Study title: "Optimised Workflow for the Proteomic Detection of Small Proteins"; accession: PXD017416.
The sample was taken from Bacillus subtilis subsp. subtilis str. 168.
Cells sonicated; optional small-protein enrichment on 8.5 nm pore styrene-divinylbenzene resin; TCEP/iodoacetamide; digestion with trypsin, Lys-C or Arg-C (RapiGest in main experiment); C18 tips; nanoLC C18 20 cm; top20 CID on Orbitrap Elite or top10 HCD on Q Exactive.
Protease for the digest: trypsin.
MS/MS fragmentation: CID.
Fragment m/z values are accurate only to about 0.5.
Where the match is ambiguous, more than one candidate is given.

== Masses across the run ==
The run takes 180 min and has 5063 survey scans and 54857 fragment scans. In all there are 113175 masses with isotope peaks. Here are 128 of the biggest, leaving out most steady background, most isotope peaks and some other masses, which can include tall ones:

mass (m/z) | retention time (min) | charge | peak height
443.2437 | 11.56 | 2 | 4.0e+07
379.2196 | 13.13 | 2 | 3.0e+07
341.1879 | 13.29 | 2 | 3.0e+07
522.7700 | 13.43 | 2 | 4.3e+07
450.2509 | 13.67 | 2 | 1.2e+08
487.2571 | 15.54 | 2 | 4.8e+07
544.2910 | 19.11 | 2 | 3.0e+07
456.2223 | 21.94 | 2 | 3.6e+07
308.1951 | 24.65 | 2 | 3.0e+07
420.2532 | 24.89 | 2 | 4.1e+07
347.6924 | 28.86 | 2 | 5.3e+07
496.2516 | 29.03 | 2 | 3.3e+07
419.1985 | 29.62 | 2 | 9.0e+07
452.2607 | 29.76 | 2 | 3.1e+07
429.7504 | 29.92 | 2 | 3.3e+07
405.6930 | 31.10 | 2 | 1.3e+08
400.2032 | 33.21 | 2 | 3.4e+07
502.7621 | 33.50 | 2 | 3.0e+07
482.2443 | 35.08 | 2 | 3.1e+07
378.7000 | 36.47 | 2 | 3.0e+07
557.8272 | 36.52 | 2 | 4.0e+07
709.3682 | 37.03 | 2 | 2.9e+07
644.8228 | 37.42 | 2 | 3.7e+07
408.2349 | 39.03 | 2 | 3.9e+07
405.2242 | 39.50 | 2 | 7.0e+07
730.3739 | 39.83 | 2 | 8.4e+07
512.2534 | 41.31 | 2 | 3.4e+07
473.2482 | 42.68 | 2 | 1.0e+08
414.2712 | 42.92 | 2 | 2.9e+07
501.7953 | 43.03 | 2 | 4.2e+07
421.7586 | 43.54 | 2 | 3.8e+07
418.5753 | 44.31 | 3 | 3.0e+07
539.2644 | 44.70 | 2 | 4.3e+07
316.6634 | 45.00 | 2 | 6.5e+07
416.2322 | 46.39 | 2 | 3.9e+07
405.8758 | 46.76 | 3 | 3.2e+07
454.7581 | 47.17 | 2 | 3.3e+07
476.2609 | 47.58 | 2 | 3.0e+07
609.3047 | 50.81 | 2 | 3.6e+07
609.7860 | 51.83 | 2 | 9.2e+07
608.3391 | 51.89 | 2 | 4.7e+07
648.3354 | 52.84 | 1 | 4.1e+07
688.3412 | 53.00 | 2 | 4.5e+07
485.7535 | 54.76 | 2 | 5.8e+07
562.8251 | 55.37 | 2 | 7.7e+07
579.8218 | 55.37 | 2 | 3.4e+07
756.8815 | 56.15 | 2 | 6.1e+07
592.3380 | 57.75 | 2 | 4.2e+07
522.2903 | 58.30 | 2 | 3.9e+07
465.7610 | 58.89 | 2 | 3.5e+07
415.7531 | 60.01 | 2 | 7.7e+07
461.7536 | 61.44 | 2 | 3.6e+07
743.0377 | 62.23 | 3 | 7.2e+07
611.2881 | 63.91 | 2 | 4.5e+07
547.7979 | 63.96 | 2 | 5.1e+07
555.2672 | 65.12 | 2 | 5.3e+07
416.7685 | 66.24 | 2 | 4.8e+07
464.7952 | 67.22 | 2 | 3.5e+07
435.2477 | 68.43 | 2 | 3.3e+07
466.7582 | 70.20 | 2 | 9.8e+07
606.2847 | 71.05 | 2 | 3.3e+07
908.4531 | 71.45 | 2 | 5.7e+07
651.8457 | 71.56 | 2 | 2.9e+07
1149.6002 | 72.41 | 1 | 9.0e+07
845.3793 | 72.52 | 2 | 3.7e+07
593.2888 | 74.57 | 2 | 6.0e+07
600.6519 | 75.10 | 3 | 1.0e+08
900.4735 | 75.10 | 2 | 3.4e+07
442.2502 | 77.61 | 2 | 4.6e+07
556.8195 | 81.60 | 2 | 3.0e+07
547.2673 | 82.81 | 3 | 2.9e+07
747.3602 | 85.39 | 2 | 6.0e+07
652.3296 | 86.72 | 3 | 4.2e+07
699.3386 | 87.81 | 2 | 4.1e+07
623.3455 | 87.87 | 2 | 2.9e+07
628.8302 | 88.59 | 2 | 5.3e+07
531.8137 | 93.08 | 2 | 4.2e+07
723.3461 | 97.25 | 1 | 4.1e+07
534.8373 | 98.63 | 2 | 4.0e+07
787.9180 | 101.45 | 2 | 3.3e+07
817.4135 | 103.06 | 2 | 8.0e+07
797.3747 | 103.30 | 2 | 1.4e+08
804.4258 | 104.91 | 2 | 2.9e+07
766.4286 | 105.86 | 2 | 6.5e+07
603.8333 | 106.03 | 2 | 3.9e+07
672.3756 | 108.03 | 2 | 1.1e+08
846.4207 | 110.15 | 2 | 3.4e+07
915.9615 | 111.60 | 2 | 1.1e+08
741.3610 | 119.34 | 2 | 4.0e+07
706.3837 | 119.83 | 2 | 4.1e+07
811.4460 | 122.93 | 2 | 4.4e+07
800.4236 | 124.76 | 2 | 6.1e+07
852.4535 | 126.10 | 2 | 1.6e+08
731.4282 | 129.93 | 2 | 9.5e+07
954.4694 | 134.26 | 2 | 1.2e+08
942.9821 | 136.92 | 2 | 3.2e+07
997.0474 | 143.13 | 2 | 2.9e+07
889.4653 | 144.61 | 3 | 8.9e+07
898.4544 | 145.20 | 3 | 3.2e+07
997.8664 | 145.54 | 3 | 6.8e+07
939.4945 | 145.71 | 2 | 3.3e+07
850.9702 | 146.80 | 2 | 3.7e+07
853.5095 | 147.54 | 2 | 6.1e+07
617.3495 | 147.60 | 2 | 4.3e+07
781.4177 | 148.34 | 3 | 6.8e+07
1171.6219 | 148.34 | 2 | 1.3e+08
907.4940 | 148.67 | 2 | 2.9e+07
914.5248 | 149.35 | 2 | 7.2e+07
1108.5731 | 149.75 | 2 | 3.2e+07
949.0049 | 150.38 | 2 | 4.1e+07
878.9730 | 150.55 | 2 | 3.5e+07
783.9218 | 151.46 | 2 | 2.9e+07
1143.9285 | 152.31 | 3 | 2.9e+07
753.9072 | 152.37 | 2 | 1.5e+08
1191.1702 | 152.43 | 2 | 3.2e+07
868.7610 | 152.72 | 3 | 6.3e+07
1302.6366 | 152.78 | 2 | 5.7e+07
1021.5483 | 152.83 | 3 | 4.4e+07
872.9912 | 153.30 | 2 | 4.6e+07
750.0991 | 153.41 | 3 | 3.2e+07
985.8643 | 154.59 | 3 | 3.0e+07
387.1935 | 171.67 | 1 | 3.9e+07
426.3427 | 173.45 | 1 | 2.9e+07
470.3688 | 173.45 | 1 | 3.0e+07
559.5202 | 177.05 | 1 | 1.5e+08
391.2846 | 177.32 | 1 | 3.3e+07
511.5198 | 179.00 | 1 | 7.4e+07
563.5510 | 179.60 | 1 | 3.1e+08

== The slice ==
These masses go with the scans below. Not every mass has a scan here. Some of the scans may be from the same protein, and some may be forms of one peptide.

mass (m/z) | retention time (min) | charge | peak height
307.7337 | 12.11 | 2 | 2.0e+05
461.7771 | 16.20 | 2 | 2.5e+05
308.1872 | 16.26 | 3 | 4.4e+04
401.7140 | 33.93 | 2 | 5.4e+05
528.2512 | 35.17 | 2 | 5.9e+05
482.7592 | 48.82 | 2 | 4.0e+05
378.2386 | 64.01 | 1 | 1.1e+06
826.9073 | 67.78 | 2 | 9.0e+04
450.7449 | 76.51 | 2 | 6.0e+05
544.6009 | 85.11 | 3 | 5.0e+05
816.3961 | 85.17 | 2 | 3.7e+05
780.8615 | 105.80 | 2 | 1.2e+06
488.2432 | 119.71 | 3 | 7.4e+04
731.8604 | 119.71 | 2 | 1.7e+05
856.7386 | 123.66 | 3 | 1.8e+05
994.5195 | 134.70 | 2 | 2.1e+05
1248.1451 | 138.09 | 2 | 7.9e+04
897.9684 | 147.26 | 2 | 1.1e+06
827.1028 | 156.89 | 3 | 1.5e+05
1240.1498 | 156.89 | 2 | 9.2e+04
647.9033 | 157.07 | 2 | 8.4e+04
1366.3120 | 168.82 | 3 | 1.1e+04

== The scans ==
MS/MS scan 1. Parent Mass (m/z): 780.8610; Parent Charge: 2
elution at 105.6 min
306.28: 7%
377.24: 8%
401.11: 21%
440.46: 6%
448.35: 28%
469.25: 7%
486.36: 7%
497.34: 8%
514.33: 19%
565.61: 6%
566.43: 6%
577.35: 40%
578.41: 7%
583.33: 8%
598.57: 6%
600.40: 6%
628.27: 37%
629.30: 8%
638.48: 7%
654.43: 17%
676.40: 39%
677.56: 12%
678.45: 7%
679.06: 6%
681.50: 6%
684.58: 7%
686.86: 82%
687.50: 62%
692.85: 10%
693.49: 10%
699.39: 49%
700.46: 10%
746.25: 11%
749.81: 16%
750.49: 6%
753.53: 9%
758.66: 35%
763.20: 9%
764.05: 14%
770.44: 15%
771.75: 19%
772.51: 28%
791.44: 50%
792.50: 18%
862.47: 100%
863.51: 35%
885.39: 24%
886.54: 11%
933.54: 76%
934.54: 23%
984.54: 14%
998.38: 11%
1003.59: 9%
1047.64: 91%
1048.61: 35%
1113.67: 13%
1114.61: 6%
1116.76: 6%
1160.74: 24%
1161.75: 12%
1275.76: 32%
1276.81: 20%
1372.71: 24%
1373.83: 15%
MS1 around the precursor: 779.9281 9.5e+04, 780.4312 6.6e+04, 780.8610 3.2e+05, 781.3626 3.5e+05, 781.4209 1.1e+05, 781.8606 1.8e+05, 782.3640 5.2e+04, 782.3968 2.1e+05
Proposed peptides: {"[Carbamidomethyl]-MPDLNAADVEAAMR": "80%", "M[Carbamidomethyl]PDLNAADVEAAMR": "5%"}
From: Large ribosomal subunit protein uL11 (rplK, Q06796)
Identified fragments (best match): y2 at 306.28, y3 at 377.24, y4 at 448.35, y5 at 577.35, y6 at 676.40, y7 at 791.44, y8 at 862.47, y9 at 933.54, y10 at 1047.64, y11 at 1160.74, y12 at 1275.76, y12^2 at 638.48, y13 at 1372.71, y13^2 at 686.86, b3 at 401.11, b4 at 514.33, b5 at 628.27, b6 at 699.39, b7 at 770.44, b8 at 885.39, b9 at 984.54, b10 at 1113.67, b6-H2O at 681.50, a4 at 486.36, a5 at 600.40, prec-H2O^2 at 771.75, y5 iso1 at 578.41, b5 iso1 at 629.30, y6 iso1 at 677.56, b6 iso1 at 700.46, y7 iso1 at 792.50, y8 iso1 at 863.51, b8 iso1 at 886.54, y9 iso1 at 934.54, y10 iso1 at 1048.61, b10 iso1 at 1114.61, y11 iso1 at 1161.75, y12 iso1 at 1276.81, y13 iso1 at 1373.83

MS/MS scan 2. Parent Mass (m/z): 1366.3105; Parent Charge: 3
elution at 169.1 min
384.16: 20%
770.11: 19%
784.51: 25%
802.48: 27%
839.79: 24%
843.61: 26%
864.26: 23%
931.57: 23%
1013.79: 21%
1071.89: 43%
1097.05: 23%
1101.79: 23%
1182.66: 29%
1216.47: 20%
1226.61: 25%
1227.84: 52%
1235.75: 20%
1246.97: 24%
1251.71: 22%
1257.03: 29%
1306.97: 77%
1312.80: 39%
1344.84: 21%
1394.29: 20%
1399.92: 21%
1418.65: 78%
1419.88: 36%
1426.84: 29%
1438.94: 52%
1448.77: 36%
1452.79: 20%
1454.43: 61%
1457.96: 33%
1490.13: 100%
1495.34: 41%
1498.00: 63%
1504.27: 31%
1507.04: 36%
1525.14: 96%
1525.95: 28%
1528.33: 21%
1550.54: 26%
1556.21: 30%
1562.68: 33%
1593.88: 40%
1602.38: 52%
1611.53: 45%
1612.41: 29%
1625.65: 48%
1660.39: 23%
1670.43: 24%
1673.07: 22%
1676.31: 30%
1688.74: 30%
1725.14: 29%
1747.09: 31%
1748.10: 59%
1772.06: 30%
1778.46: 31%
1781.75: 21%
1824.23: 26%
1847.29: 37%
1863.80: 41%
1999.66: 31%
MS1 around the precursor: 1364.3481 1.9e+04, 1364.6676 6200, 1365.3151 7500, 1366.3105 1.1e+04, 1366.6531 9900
Proposed peptides: no peptide assigned

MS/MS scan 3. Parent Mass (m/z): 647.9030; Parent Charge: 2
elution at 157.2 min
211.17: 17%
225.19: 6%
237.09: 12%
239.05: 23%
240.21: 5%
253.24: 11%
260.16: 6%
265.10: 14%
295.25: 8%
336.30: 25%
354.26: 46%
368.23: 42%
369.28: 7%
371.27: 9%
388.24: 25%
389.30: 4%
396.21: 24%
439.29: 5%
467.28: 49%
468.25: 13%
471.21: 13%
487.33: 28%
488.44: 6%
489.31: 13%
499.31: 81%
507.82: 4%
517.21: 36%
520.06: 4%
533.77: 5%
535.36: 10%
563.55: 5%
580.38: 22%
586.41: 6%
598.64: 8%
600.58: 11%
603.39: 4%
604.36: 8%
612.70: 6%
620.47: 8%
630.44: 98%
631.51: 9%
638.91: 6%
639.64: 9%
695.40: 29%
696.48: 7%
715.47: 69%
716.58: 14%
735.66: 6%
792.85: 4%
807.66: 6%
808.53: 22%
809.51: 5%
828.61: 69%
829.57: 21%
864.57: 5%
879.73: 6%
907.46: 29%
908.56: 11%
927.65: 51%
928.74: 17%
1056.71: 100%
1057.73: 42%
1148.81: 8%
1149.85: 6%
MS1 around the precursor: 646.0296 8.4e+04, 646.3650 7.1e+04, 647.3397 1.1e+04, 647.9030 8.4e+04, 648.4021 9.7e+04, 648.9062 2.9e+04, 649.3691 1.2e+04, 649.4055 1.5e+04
Proposed peptides: {"[Delta:H(2)C(2)]-VLEVLDLVQLK": "85%"}
From: Cell division ATP-binding protein FtsE (ftsE, O34814)
Identified fragments: y2 at 260.16, y3 at 388.24, y4 at 487.33, y6 at 715.47, y7 at 828.61, y8 at 927.65, y9 at 1056.71, b2 at 239.05, b3 at 368.23, b4 at 467.28, b5 at 580.38, b6 at 695.40, b7 at 808.53, b8 at 907.46, b10 at 1148.81, y3-NH3 at 371.27, a2 at 211.17, a4 at 439.29, prec-H2O^2 at 638.91, b3 iso1 at 369.28, y3 iso1 at 389.30, b4 iso1 at 468.25, y4 iso1 at 488.44, b6 iso1 at 696.48, y6 iso1 at 716.58, b7 iso1 at 809.51, y7 iso1 at 829.57, b8 iso1 at 908.56, y8 iso1 at 928.74, y9 iso1 at 1057.73, b10 iso1 at 1149.85

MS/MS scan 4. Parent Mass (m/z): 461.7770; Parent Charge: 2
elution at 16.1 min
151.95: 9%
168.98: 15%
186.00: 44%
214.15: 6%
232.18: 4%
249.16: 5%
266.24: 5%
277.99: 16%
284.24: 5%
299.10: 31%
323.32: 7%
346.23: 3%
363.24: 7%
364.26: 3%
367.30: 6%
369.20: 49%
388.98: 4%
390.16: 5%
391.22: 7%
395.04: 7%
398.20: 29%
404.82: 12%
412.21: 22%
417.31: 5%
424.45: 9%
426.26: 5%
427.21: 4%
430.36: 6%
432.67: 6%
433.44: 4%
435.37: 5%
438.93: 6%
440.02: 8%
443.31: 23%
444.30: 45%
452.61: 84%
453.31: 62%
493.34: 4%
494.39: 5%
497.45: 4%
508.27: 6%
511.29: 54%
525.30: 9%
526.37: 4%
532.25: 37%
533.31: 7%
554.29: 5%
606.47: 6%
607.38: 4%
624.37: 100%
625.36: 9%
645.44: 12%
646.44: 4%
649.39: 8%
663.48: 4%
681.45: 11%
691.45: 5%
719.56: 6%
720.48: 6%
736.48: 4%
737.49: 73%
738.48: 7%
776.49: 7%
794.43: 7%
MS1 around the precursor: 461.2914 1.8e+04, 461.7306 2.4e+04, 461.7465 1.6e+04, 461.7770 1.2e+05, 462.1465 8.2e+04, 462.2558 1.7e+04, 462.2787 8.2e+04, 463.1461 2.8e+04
Proposed peptides: {"GQILINHK": "99%"}
From: Cell division ATP-binding protein FtsE (ftsE, O34814)
Identified fragments: y2 at 284.24, y3 at 398.20, y4 at 511.29, y5 at 624.37, y6 at 737.49, y6^2 at 369.20, b2 at 186.00, b3 at 299.10, b4 at 412.21, b5 at 525.30, b7 at 776.49, b2-NH3 at 168.98, b5-NH3 at 508.27, prec-H2O^2 at 452.61, b5 iso1 at 526.37, y5 iso1 at 625.36, y6 iso1 at 738.48

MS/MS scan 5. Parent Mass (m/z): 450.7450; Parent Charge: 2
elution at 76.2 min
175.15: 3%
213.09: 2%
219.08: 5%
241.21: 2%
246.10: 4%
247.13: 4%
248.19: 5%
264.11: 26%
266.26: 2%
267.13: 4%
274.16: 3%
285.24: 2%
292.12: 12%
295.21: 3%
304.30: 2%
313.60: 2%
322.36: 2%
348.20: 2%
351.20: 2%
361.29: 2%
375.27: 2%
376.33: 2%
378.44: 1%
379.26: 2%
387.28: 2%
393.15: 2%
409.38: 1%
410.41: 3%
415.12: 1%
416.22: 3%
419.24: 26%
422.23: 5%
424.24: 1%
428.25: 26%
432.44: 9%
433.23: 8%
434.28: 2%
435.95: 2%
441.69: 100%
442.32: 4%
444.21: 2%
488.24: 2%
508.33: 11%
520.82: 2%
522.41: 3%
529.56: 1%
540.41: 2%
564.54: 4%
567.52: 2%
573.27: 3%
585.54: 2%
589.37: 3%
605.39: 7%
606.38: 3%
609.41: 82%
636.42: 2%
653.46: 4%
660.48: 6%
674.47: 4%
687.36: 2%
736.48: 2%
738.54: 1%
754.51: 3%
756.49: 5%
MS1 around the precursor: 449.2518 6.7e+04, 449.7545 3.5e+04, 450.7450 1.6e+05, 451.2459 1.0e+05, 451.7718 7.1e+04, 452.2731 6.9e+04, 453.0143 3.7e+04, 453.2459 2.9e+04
Proposed peptides: {"[Carbamidomethyl]-SFTFITK": "80%"}
From: Large ribosomal subunit protein uL11 (rplK, Q06796), if the peptide is right
Identified fragments: y2 at 248.19, y3 at 361.29, y4 at 508.33, y5 at 609.41, y6 at 756.49, b2 at 292.12, b3 at 393.15, b4 at 540.41, b5 at 653.46, b6 at 754.51, b2-H2O at 274.16, a2 at 264.11, prec-H2O^2 at 441.69

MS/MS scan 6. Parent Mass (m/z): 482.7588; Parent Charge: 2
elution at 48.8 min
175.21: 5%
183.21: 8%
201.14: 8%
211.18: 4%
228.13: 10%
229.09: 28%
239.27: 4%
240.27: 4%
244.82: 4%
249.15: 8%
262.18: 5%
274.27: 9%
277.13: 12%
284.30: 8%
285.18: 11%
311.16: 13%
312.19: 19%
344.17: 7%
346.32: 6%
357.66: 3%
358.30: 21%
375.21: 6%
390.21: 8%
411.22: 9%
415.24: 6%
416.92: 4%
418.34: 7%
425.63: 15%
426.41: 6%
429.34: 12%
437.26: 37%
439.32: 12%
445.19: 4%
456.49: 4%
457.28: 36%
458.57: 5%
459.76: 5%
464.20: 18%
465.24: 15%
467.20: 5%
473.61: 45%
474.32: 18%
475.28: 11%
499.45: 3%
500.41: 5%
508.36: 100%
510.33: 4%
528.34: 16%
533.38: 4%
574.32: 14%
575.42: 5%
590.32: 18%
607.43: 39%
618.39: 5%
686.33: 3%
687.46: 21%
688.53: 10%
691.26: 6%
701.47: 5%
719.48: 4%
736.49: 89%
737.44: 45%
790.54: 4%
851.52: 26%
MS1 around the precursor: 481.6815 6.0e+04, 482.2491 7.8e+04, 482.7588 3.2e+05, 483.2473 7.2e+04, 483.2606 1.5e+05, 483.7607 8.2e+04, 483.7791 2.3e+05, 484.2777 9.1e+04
Proposed peptides: {"IDEVAYVR": "99%"}
From: Transcriptional repressor NrdR (nrdR, Q45549)
Identified fragments: y1 at 175.21, y2 at 274.27, y3 at 437.26, y4 at 508.36, y5 at 607.43, y6 at 736.49, y7 at 851.52, b2 at 229.09, b3 at 358.30, b4 at 457.28, b5 at 528.34, b6 at 691.26, b7 at 790.54, y6-NH3 at 719.48, b2-H2O at 211.18, b4-H2O at 439.32, b5-H2O at 510.33, a2 at 201.14, a4 at 429.34, prec-H2O^2 at 473.61, y6 iso1 at 737.44

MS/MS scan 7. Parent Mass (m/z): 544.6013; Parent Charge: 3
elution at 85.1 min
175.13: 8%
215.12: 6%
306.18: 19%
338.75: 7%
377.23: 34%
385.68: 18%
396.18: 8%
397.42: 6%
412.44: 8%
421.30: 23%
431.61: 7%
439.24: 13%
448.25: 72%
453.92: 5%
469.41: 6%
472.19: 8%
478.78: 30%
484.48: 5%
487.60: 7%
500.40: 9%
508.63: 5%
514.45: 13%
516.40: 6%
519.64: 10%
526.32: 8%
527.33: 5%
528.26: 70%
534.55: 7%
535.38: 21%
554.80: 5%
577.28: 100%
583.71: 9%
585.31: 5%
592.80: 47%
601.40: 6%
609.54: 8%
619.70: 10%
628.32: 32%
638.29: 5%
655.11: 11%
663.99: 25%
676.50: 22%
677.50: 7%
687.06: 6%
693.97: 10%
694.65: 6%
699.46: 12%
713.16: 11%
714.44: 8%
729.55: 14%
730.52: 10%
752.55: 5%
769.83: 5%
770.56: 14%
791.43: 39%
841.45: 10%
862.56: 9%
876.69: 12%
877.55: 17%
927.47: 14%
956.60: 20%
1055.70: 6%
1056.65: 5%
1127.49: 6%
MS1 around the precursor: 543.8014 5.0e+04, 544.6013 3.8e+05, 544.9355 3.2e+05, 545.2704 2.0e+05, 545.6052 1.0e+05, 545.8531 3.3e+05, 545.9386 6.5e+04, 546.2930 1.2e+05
Proposed peptides: {"KMPDLNAADVEAAMR": "99%"}
From: Large ribosomal subunit protein uL11 (rplK, Q06796)
Identified fragments: y1 at 175.13, y2 at 306.18, y3 at 377.23, y4 at 448.25, y5 at 577.28, y6 at 676.50, y6^2 at 338.75, y7 at 791.43, y7^2 at 396.18, y8 at 862.56, y12^2 at 638.29, y13^2 at 687.06, b4 at 472.19, b5 at 585.31, b6 at 699.46, b7 at 770.56, b7^2 at 385.68, b8 at 841.45, b8^2 at 421.30, b9 at 956.60, b9^2 at 478.78, b10 at 1055.70, b10^2 at 528.26, b11^2 at 592.80, b12^2 at 628.32, b13^2 at 663.99, b14^2 at 729.55, b8-H2O^2 at 412.44, b13-H2O^2 at 655.11, y6 iso1 at 677.50, b10 iso1 at 1056.65

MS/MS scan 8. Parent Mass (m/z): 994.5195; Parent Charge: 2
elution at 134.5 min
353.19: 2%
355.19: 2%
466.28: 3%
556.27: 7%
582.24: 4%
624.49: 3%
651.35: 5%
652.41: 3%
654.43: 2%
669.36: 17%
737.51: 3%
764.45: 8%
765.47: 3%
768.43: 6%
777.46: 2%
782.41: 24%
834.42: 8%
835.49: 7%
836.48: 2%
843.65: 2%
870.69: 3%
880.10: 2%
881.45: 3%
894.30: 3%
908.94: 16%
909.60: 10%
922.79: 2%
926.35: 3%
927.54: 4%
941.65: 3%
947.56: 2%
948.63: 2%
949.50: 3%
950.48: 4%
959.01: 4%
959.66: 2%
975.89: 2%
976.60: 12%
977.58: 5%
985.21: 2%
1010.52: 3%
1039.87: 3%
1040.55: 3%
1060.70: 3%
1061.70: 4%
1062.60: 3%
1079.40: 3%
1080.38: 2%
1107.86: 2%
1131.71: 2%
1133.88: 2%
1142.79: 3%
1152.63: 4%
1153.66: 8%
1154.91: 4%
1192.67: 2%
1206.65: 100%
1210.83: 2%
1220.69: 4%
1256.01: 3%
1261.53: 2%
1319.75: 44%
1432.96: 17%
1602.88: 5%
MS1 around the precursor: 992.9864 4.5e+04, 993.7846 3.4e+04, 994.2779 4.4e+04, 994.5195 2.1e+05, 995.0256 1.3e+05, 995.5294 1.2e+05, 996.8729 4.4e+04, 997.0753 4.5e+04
Proposed peptides: {"ADQAGLIIPVEISVYEDR": "99%"}
From: Large ribosomal subunit protein uL11 (rplK, Q06796)
Identified fragments: y4 at 582.24, y6 at 768.43, y7 at 881.45, y8 at 1010.52, y10 at 1206.65, y11 at 1319.75, y12 at 1432.96, y14 at 1602.88, y17^2 at 959.01, b6 at 556.27, b7 at 669.36, b8 at 782.41, b12 at 1220.69, b7-H2O at 651.35, b8-H2O at 764.45, a12 at 1192.67

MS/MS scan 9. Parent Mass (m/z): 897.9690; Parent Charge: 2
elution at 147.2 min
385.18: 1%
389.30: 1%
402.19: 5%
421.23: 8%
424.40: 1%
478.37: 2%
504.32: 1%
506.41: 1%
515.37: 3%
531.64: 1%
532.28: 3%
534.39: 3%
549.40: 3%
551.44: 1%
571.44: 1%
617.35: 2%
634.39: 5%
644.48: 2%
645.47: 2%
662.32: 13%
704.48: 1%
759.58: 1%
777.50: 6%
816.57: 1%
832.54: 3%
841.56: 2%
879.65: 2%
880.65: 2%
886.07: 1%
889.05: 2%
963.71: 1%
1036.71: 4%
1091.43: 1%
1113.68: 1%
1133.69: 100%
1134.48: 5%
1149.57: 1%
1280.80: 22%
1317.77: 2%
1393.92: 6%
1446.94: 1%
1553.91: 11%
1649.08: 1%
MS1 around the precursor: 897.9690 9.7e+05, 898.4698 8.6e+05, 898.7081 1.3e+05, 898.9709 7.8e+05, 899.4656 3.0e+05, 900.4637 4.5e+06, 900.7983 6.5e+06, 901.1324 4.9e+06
Proposed peptides: {"IQC[Carbamidomethyl]LFPGFQLLEAMK": "99%"}
From: Protein-arginine kinase (mcsB, P37570)
Identified fragments: y4 at 478.37, y6 at 704.48, y7 at 832.54, y9 at 1036.71, y10 at 1133.69, y11 at 1280.80, y12 at 1393.92, y13 at 1553.91, y13^2 at 777.50, y14^2 at 841.56, b3 at 402.19, b4 at 515.37, b5 at 662.32, b11 at 1317.77, b5-NH3 at 645.47, a5 at 634.39

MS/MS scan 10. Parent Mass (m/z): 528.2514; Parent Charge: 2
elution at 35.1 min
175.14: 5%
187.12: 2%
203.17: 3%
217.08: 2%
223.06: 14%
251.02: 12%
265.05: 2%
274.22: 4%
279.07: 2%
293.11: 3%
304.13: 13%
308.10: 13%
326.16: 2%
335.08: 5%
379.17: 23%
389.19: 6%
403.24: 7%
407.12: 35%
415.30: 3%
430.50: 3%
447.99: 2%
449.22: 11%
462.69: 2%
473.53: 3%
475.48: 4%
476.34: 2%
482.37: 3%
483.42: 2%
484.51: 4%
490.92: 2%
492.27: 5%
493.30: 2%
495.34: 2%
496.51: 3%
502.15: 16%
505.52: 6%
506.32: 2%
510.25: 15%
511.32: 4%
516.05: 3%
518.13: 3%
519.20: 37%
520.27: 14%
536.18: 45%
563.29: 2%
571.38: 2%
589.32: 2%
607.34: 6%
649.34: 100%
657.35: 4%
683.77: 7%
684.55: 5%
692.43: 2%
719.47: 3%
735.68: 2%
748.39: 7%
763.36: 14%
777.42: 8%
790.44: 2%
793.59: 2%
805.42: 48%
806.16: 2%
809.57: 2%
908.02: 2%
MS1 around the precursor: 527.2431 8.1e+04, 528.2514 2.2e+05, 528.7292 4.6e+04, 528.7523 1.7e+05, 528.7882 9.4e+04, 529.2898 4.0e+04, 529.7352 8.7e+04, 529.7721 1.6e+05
Proposed peptides: {"SYGVLSNC[Carbamidomethyl]R": "99%"}
From: Protein-arginine kinase (mcsB, P37570)
Identified fragments: y1 at 175.14, y2 at 335.08, y3 at 449.22, y4 at 536.18, y5 at 649.34, y6 at 748.39, y7 at 805.42, y7^2 at 403.24, b2 at 251.02, b3 at 308.10, b4 at 407.12, b6 at 607.34, y4-H2O at 518.13, b4-H2O at 389.19, b5-H2O at 502.15, b6-H2O at 589.32, a2 at 223.06, a4 at 379.17, a5 at 492.27, prec-H2O^2 at 519.20

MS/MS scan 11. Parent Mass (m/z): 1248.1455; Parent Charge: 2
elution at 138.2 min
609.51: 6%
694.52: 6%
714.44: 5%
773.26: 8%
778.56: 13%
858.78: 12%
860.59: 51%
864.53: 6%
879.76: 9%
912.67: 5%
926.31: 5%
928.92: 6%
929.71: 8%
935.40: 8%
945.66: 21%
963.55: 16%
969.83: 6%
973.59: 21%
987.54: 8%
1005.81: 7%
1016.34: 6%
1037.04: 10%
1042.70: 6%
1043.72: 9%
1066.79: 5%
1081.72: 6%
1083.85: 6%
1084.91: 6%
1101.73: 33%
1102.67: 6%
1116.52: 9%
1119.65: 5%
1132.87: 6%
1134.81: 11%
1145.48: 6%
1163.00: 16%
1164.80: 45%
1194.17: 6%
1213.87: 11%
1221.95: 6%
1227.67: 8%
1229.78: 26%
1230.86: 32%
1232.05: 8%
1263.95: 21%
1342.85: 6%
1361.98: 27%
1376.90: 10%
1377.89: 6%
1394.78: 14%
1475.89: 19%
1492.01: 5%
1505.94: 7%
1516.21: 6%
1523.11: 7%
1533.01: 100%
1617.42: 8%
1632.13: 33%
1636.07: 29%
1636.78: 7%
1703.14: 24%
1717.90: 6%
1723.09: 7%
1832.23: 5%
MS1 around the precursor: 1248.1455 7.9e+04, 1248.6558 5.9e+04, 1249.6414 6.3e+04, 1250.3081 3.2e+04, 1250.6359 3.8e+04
Proposed peptides: {"GIYGEGSEAVGNIFQISNQITLGK": "99%"}
From: Protein-arginine kinase (mcsB, P37570)
Identified fragments: y8 at 860.59, y9 at 973.59, y10 at 1101.73, y12 at 1361.98, y13 at 1475.89, y14 at 1533.01, y15 at 1632.13, y16 at 1703.14, y17 at 1832.23, y21^2 at 1081.72, b9 at 864.53, b10 at 963.55, b12 at 1134.81, b14 at 1394.78, b16 at 1636.07, b17 at 1723.09, y10-H2O at 1083.85, b10-H2O at 945.66, b12-H2O at 1116.52, b13-H2O at 1229.78, b14-H2O at 1376.90, b15-NH3 at 1505.94, y11-H2O or b13-NH3 at 1230.86, y10 iso1 at 1102.67

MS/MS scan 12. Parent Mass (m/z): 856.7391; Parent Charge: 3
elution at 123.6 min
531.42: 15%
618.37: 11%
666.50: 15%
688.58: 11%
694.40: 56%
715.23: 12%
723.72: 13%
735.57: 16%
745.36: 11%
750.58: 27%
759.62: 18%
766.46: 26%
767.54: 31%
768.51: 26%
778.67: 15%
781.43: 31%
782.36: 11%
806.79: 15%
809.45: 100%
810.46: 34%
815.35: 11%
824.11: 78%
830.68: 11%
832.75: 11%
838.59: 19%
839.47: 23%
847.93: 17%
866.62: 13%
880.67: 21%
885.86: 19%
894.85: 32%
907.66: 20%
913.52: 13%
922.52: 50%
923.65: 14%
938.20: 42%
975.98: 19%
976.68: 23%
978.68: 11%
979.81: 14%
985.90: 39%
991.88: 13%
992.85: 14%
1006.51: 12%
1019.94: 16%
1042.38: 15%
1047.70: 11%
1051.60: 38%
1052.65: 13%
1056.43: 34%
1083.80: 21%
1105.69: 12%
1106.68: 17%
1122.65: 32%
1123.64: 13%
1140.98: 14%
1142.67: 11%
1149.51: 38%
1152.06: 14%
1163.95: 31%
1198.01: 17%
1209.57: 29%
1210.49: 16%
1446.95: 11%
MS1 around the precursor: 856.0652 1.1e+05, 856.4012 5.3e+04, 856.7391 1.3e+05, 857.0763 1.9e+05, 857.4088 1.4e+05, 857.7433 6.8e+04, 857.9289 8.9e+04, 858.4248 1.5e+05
Proposed peptides: {"DGVWC[Carbamidomethyl]YPKPETIAELDYQDLR": "99%"}
From: Putative DNA-3-methyladenine glycosylase YfjP (yfjP, O31544)
Identified fragments: y4 at 531.42, y5 at 694.40, y6 at 809.45, y7 at 922.52, y8 at 1051.60, y9 at 1122.65, y15^2 at 894.85, y16^2 at 975.98, y17^2 at 1056.43, y18^2 at 1149.51, b6 at 781.43, b8 at 1006.51, b13^2 at 759.62, b14^2 at 824.11, b15^2 at 880.67, b16^2 at 938.20, b18^2 at 1083.80, b19^2 at 1140.98, b13-H2O^2 at 750.58, b5 or y10^2 at 618.37, b6 iso1 at 782.36, y6 iso1 at 810.46, y7 iso1 at 923.65, y8 iso1 at 1052.65, y9 iso1 at 1123.64

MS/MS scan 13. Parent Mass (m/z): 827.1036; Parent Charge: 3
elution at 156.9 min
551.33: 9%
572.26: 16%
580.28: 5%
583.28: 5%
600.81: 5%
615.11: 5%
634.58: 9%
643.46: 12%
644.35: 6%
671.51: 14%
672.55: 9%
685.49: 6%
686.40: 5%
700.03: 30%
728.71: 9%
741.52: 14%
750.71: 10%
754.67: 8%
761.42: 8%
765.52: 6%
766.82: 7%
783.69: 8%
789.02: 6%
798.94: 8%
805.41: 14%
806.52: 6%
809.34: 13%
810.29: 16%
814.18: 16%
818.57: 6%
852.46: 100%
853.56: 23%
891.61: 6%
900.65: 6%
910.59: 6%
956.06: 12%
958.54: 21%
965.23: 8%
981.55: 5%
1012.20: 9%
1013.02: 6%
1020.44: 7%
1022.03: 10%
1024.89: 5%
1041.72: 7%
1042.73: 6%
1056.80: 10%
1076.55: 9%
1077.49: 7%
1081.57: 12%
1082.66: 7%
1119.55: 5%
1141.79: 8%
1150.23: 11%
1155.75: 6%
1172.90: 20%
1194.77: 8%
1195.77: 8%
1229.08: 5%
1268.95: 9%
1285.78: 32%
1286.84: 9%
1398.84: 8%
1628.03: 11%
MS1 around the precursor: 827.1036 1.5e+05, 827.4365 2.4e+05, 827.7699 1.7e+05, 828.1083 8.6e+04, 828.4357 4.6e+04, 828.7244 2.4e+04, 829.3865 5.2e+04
Proposed peptides: {"GLSSNILNELMILTQPGFLQQY": "90%"}
From: Protein-arginine kinase (mcsB, P37570)
Identified fragments: y4 at 551.33, y7 at 852.46, y9 at 1081.57, y10 at 1194.77, b6 at 572.26, b7 at 685.49, b10 at 1041.72, b12 at 1285.78, b12^2 at 643.46, b13 at 1398.84, b13^2 at 700.03, b14^2 at 750.71, b15 at 1628.03, b17^2 at 891.61, b18^2 at 965.23, b19^2 at 1022.03, b9-H2O at 910.59, b12-H2O^2 at 634.58, b14-H2O^2 at 741.52, b15-H2O^2 at 805.41, b18-H2O^2 at 956.06, b20-H2O^2 at 1076.55, y7 iso1 at 853.56, y9 iso1 at 1082.66, b12 iso1 at 1286.84

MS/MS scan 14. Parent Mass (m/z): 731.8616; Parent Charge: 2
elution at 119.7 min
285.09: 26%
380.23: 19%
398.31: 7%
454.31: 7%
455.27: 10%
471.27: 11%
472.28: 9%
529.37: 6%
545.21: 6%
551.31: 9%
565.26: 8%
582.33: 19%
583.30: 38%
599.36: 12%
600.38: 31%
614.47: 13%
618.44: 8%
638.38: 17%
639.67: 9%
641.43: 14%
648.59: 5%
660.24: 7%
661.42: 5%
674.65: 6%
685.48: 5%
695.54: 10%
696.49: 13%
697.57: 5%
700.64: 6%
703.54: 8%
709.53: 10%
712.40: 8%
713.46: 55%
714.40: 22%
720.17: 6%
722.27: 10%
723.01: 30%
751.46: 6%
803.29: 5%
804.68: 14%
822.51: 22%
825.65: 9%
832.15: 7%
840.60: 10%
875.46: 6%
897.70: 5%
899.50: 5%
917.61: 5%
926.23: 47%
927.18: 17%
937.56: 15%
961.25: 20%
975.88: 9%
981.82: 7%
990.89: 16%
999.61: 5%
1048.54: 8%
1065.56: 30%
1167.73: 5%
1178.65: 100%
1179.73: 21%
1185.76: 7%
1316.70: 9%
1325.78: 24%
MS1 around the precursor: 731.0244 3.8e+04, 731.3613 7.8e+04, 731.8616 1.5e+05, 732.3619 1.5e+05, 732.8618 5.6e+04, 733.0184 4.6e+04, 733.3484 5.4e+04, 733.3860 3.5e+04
Proposed peptides: {"HFIQDALSSWMK": "99%"}
From: Protein-arginine kinase (mcsB, P37570)
Identified fragments: y4 at 551.31, y5 at 638.38, y6 at 751.46, y7 at 822.51, y8 at 937.56, y9 at 1065.56, y10 at 1178.65, y11 at 1325.78, b2 at 285.09, b3 at 398.31, b5 at 641.43, b6 at 712.40, b7 at 825.65, b9 at 999.61, b10 at 1185.76, b11 at 1316.70, y9-NH3 at 1048.54, b3-H2O at 380.23, b10-H2O at 1167.73, prec-H2O^2 at 723.01, y10 iso1 at 1179.73

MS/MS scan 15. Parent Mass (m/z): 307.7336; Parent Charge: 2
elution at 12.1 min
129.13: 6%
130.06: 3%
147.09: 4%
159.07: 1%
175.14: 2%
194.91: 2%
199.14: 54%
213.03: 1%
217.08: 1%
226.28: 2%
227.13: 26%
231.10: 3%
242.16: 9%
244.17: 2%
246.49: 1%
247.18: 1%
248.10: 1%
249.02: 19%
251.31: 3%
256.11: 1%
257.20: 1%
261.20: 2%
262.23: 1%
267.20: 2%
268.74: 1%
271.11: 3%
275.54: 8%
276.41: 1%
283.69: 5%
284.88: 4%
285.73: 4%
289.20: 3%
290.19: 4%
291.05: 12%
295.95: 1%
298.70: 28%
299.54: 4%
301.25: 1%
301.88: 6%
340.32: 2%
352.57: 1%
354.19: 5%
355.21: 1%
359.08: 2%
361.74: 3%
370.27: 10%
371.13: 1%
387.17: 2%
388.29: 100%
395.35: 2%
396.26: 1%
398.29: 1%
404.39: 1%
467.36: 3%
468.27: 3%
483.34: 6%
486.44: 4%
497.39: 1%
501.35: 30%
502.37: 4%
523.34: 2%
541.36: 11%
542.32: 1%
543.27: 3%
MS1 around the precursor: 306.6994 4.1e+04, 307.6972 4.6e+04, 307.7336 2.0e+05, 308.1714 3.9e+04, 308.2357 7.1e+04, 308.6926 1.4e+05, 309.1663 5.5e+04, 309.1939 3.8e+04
Proposed peptides: no peptide assigned

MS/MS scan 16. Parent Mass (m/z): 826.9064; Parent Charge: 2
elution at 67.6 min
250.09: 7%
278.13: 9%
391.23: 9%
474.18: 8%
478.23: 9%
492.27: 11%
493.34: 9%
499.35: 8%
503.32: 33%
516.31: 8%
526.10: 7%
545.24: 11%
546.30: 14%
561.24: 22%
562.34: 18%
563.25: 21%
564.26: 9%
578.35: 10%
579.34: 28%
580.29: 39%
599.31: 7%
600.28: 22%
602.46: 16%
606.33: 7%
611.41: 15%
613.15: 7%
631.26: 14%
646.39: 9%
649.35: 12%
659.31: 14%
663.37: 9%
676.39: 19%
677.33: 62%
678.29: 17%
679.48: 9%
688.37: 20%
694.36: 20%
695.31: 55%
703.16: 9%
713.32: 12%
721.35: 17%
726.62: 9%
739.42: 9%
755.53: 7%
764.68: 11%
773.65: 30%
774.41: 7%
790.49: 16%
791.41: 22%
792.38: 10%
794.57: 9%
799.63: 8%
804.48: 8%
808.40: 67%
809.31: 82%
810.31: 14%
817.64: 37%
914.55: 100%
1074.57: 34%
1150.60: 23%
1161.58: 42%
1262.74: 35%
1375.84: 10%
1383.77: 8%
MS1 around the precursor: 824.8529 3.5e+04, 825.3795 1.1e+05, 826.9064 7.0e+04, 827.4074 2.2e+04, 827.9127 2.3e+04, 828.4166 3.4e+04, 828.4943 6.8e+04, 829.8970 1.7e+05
Proposed peptides: {"[Carbamidomethyl]-GYLTSC[Carbamidomethyl]PTNVGTGLR": "60%"}
From: Protein-arginine kinase (mcsB, P37570), if the peptide is right
Identified fragments: y5 at 503.32, y6 at 602.46, y8 at 817.64, y9 at 914.55, y10 at 1074.57, y11 at 1161.58, y12 at 1262.74, y13 at 1375.84, y13^2 at 688.37, b2 at 278.13, b3 at 391.23, b4 at 492.27, b5 at 579.34, b6 at 739.42, b10 at 1150.60, y8-H2O at 799.63, b4-H2O at 474.18, b5-H2O at 561.24, b6-H2O at 721.35, a2 at 250.09

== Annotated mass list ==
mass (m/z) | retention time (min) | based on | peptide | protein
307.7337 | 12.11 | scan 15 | unlabelled | -
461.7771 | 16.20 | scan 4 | GQILINHK | ftsE
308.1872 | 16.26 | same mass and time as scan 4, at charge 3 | GQILINHK | ftsE
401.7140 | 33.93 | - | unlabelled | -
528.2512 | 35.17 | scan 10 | SYGVLSNC[Carbamidomethyl]R | mcsB
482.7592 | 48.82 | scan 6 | IDEVAYVR | nrdR
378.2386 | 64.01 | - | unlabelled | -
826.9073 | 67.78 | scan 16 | [Carbamidomethyl]-GYLTSC[Carbamidomethyl]PTNVGTGLR (uncertain) | mcsB, if the peptide is right
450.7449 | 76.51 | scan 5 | [Carbamidomethyl]-SFTFITK (uncertain) | rplK, if the peptide is right
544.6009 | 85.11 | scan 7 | KMPDLNAADVEAAMR | rplK
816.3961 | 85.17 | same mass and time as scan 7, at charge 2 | KMPDLNAADVEAAMR | rplK
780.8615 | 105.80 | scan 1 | [Carbamidomethyl]-MPDLNAADVEAAMR (site uncertain) | rplK
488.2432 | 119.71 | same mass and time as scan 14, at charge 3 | HFIQDALSSWMK | mcsB
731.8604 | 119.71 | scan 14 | HFIQDALSSWMK | mcsB
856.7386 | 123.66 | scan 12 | DGVWC[Carbamidomethyl]YPKPETIAELDYQDLR | yfjP
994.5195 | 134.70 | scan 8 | ADQAGLIIPVEISVYEDR | rplK
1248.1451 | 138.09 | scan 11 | GIYGEGSEAVGNIFQISNQITLGK | mcsB
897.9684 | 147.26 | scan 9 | IQC[Carbamidomethyl]LFPGFQLLEAMK | mcsB
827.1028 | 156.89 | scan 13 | GLSSNILNELMILTQPGFLQQY | mcsB
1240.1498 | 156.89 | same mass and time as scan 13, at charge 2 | GLSSNILNELMILTQPGFLQQY | mcsB
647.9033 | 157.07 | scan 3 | [Delta:H(2)C(2)]-VLEVLDLVQLK | ftsE
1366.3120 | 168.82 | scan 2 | unlabelled | -

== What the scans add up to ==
- Scans 1, 7 and 8: 3 peptides of Large ribosomal subunit protein uL11 (rplK, Q06796). These scans cover residues 47-64 and 112-126 of its 141 residues. Scan 5 may belong here too.
- Scans 3 and 4: 2 peptides of Cell division ATP-binding protein FtsE (ftsE, O34814). These scans cover residues 57-64 and 118-128 of its 228 residues.
- Scans 9, 10, 11, 13 and 14: 5 peptides of Protein-arginine kinase (mcsB, P37570). These scans cover residues 5-16, 126-140, 208-231, 273-281 and 306-327 of its 363 residues. Scan 16 may belong here too.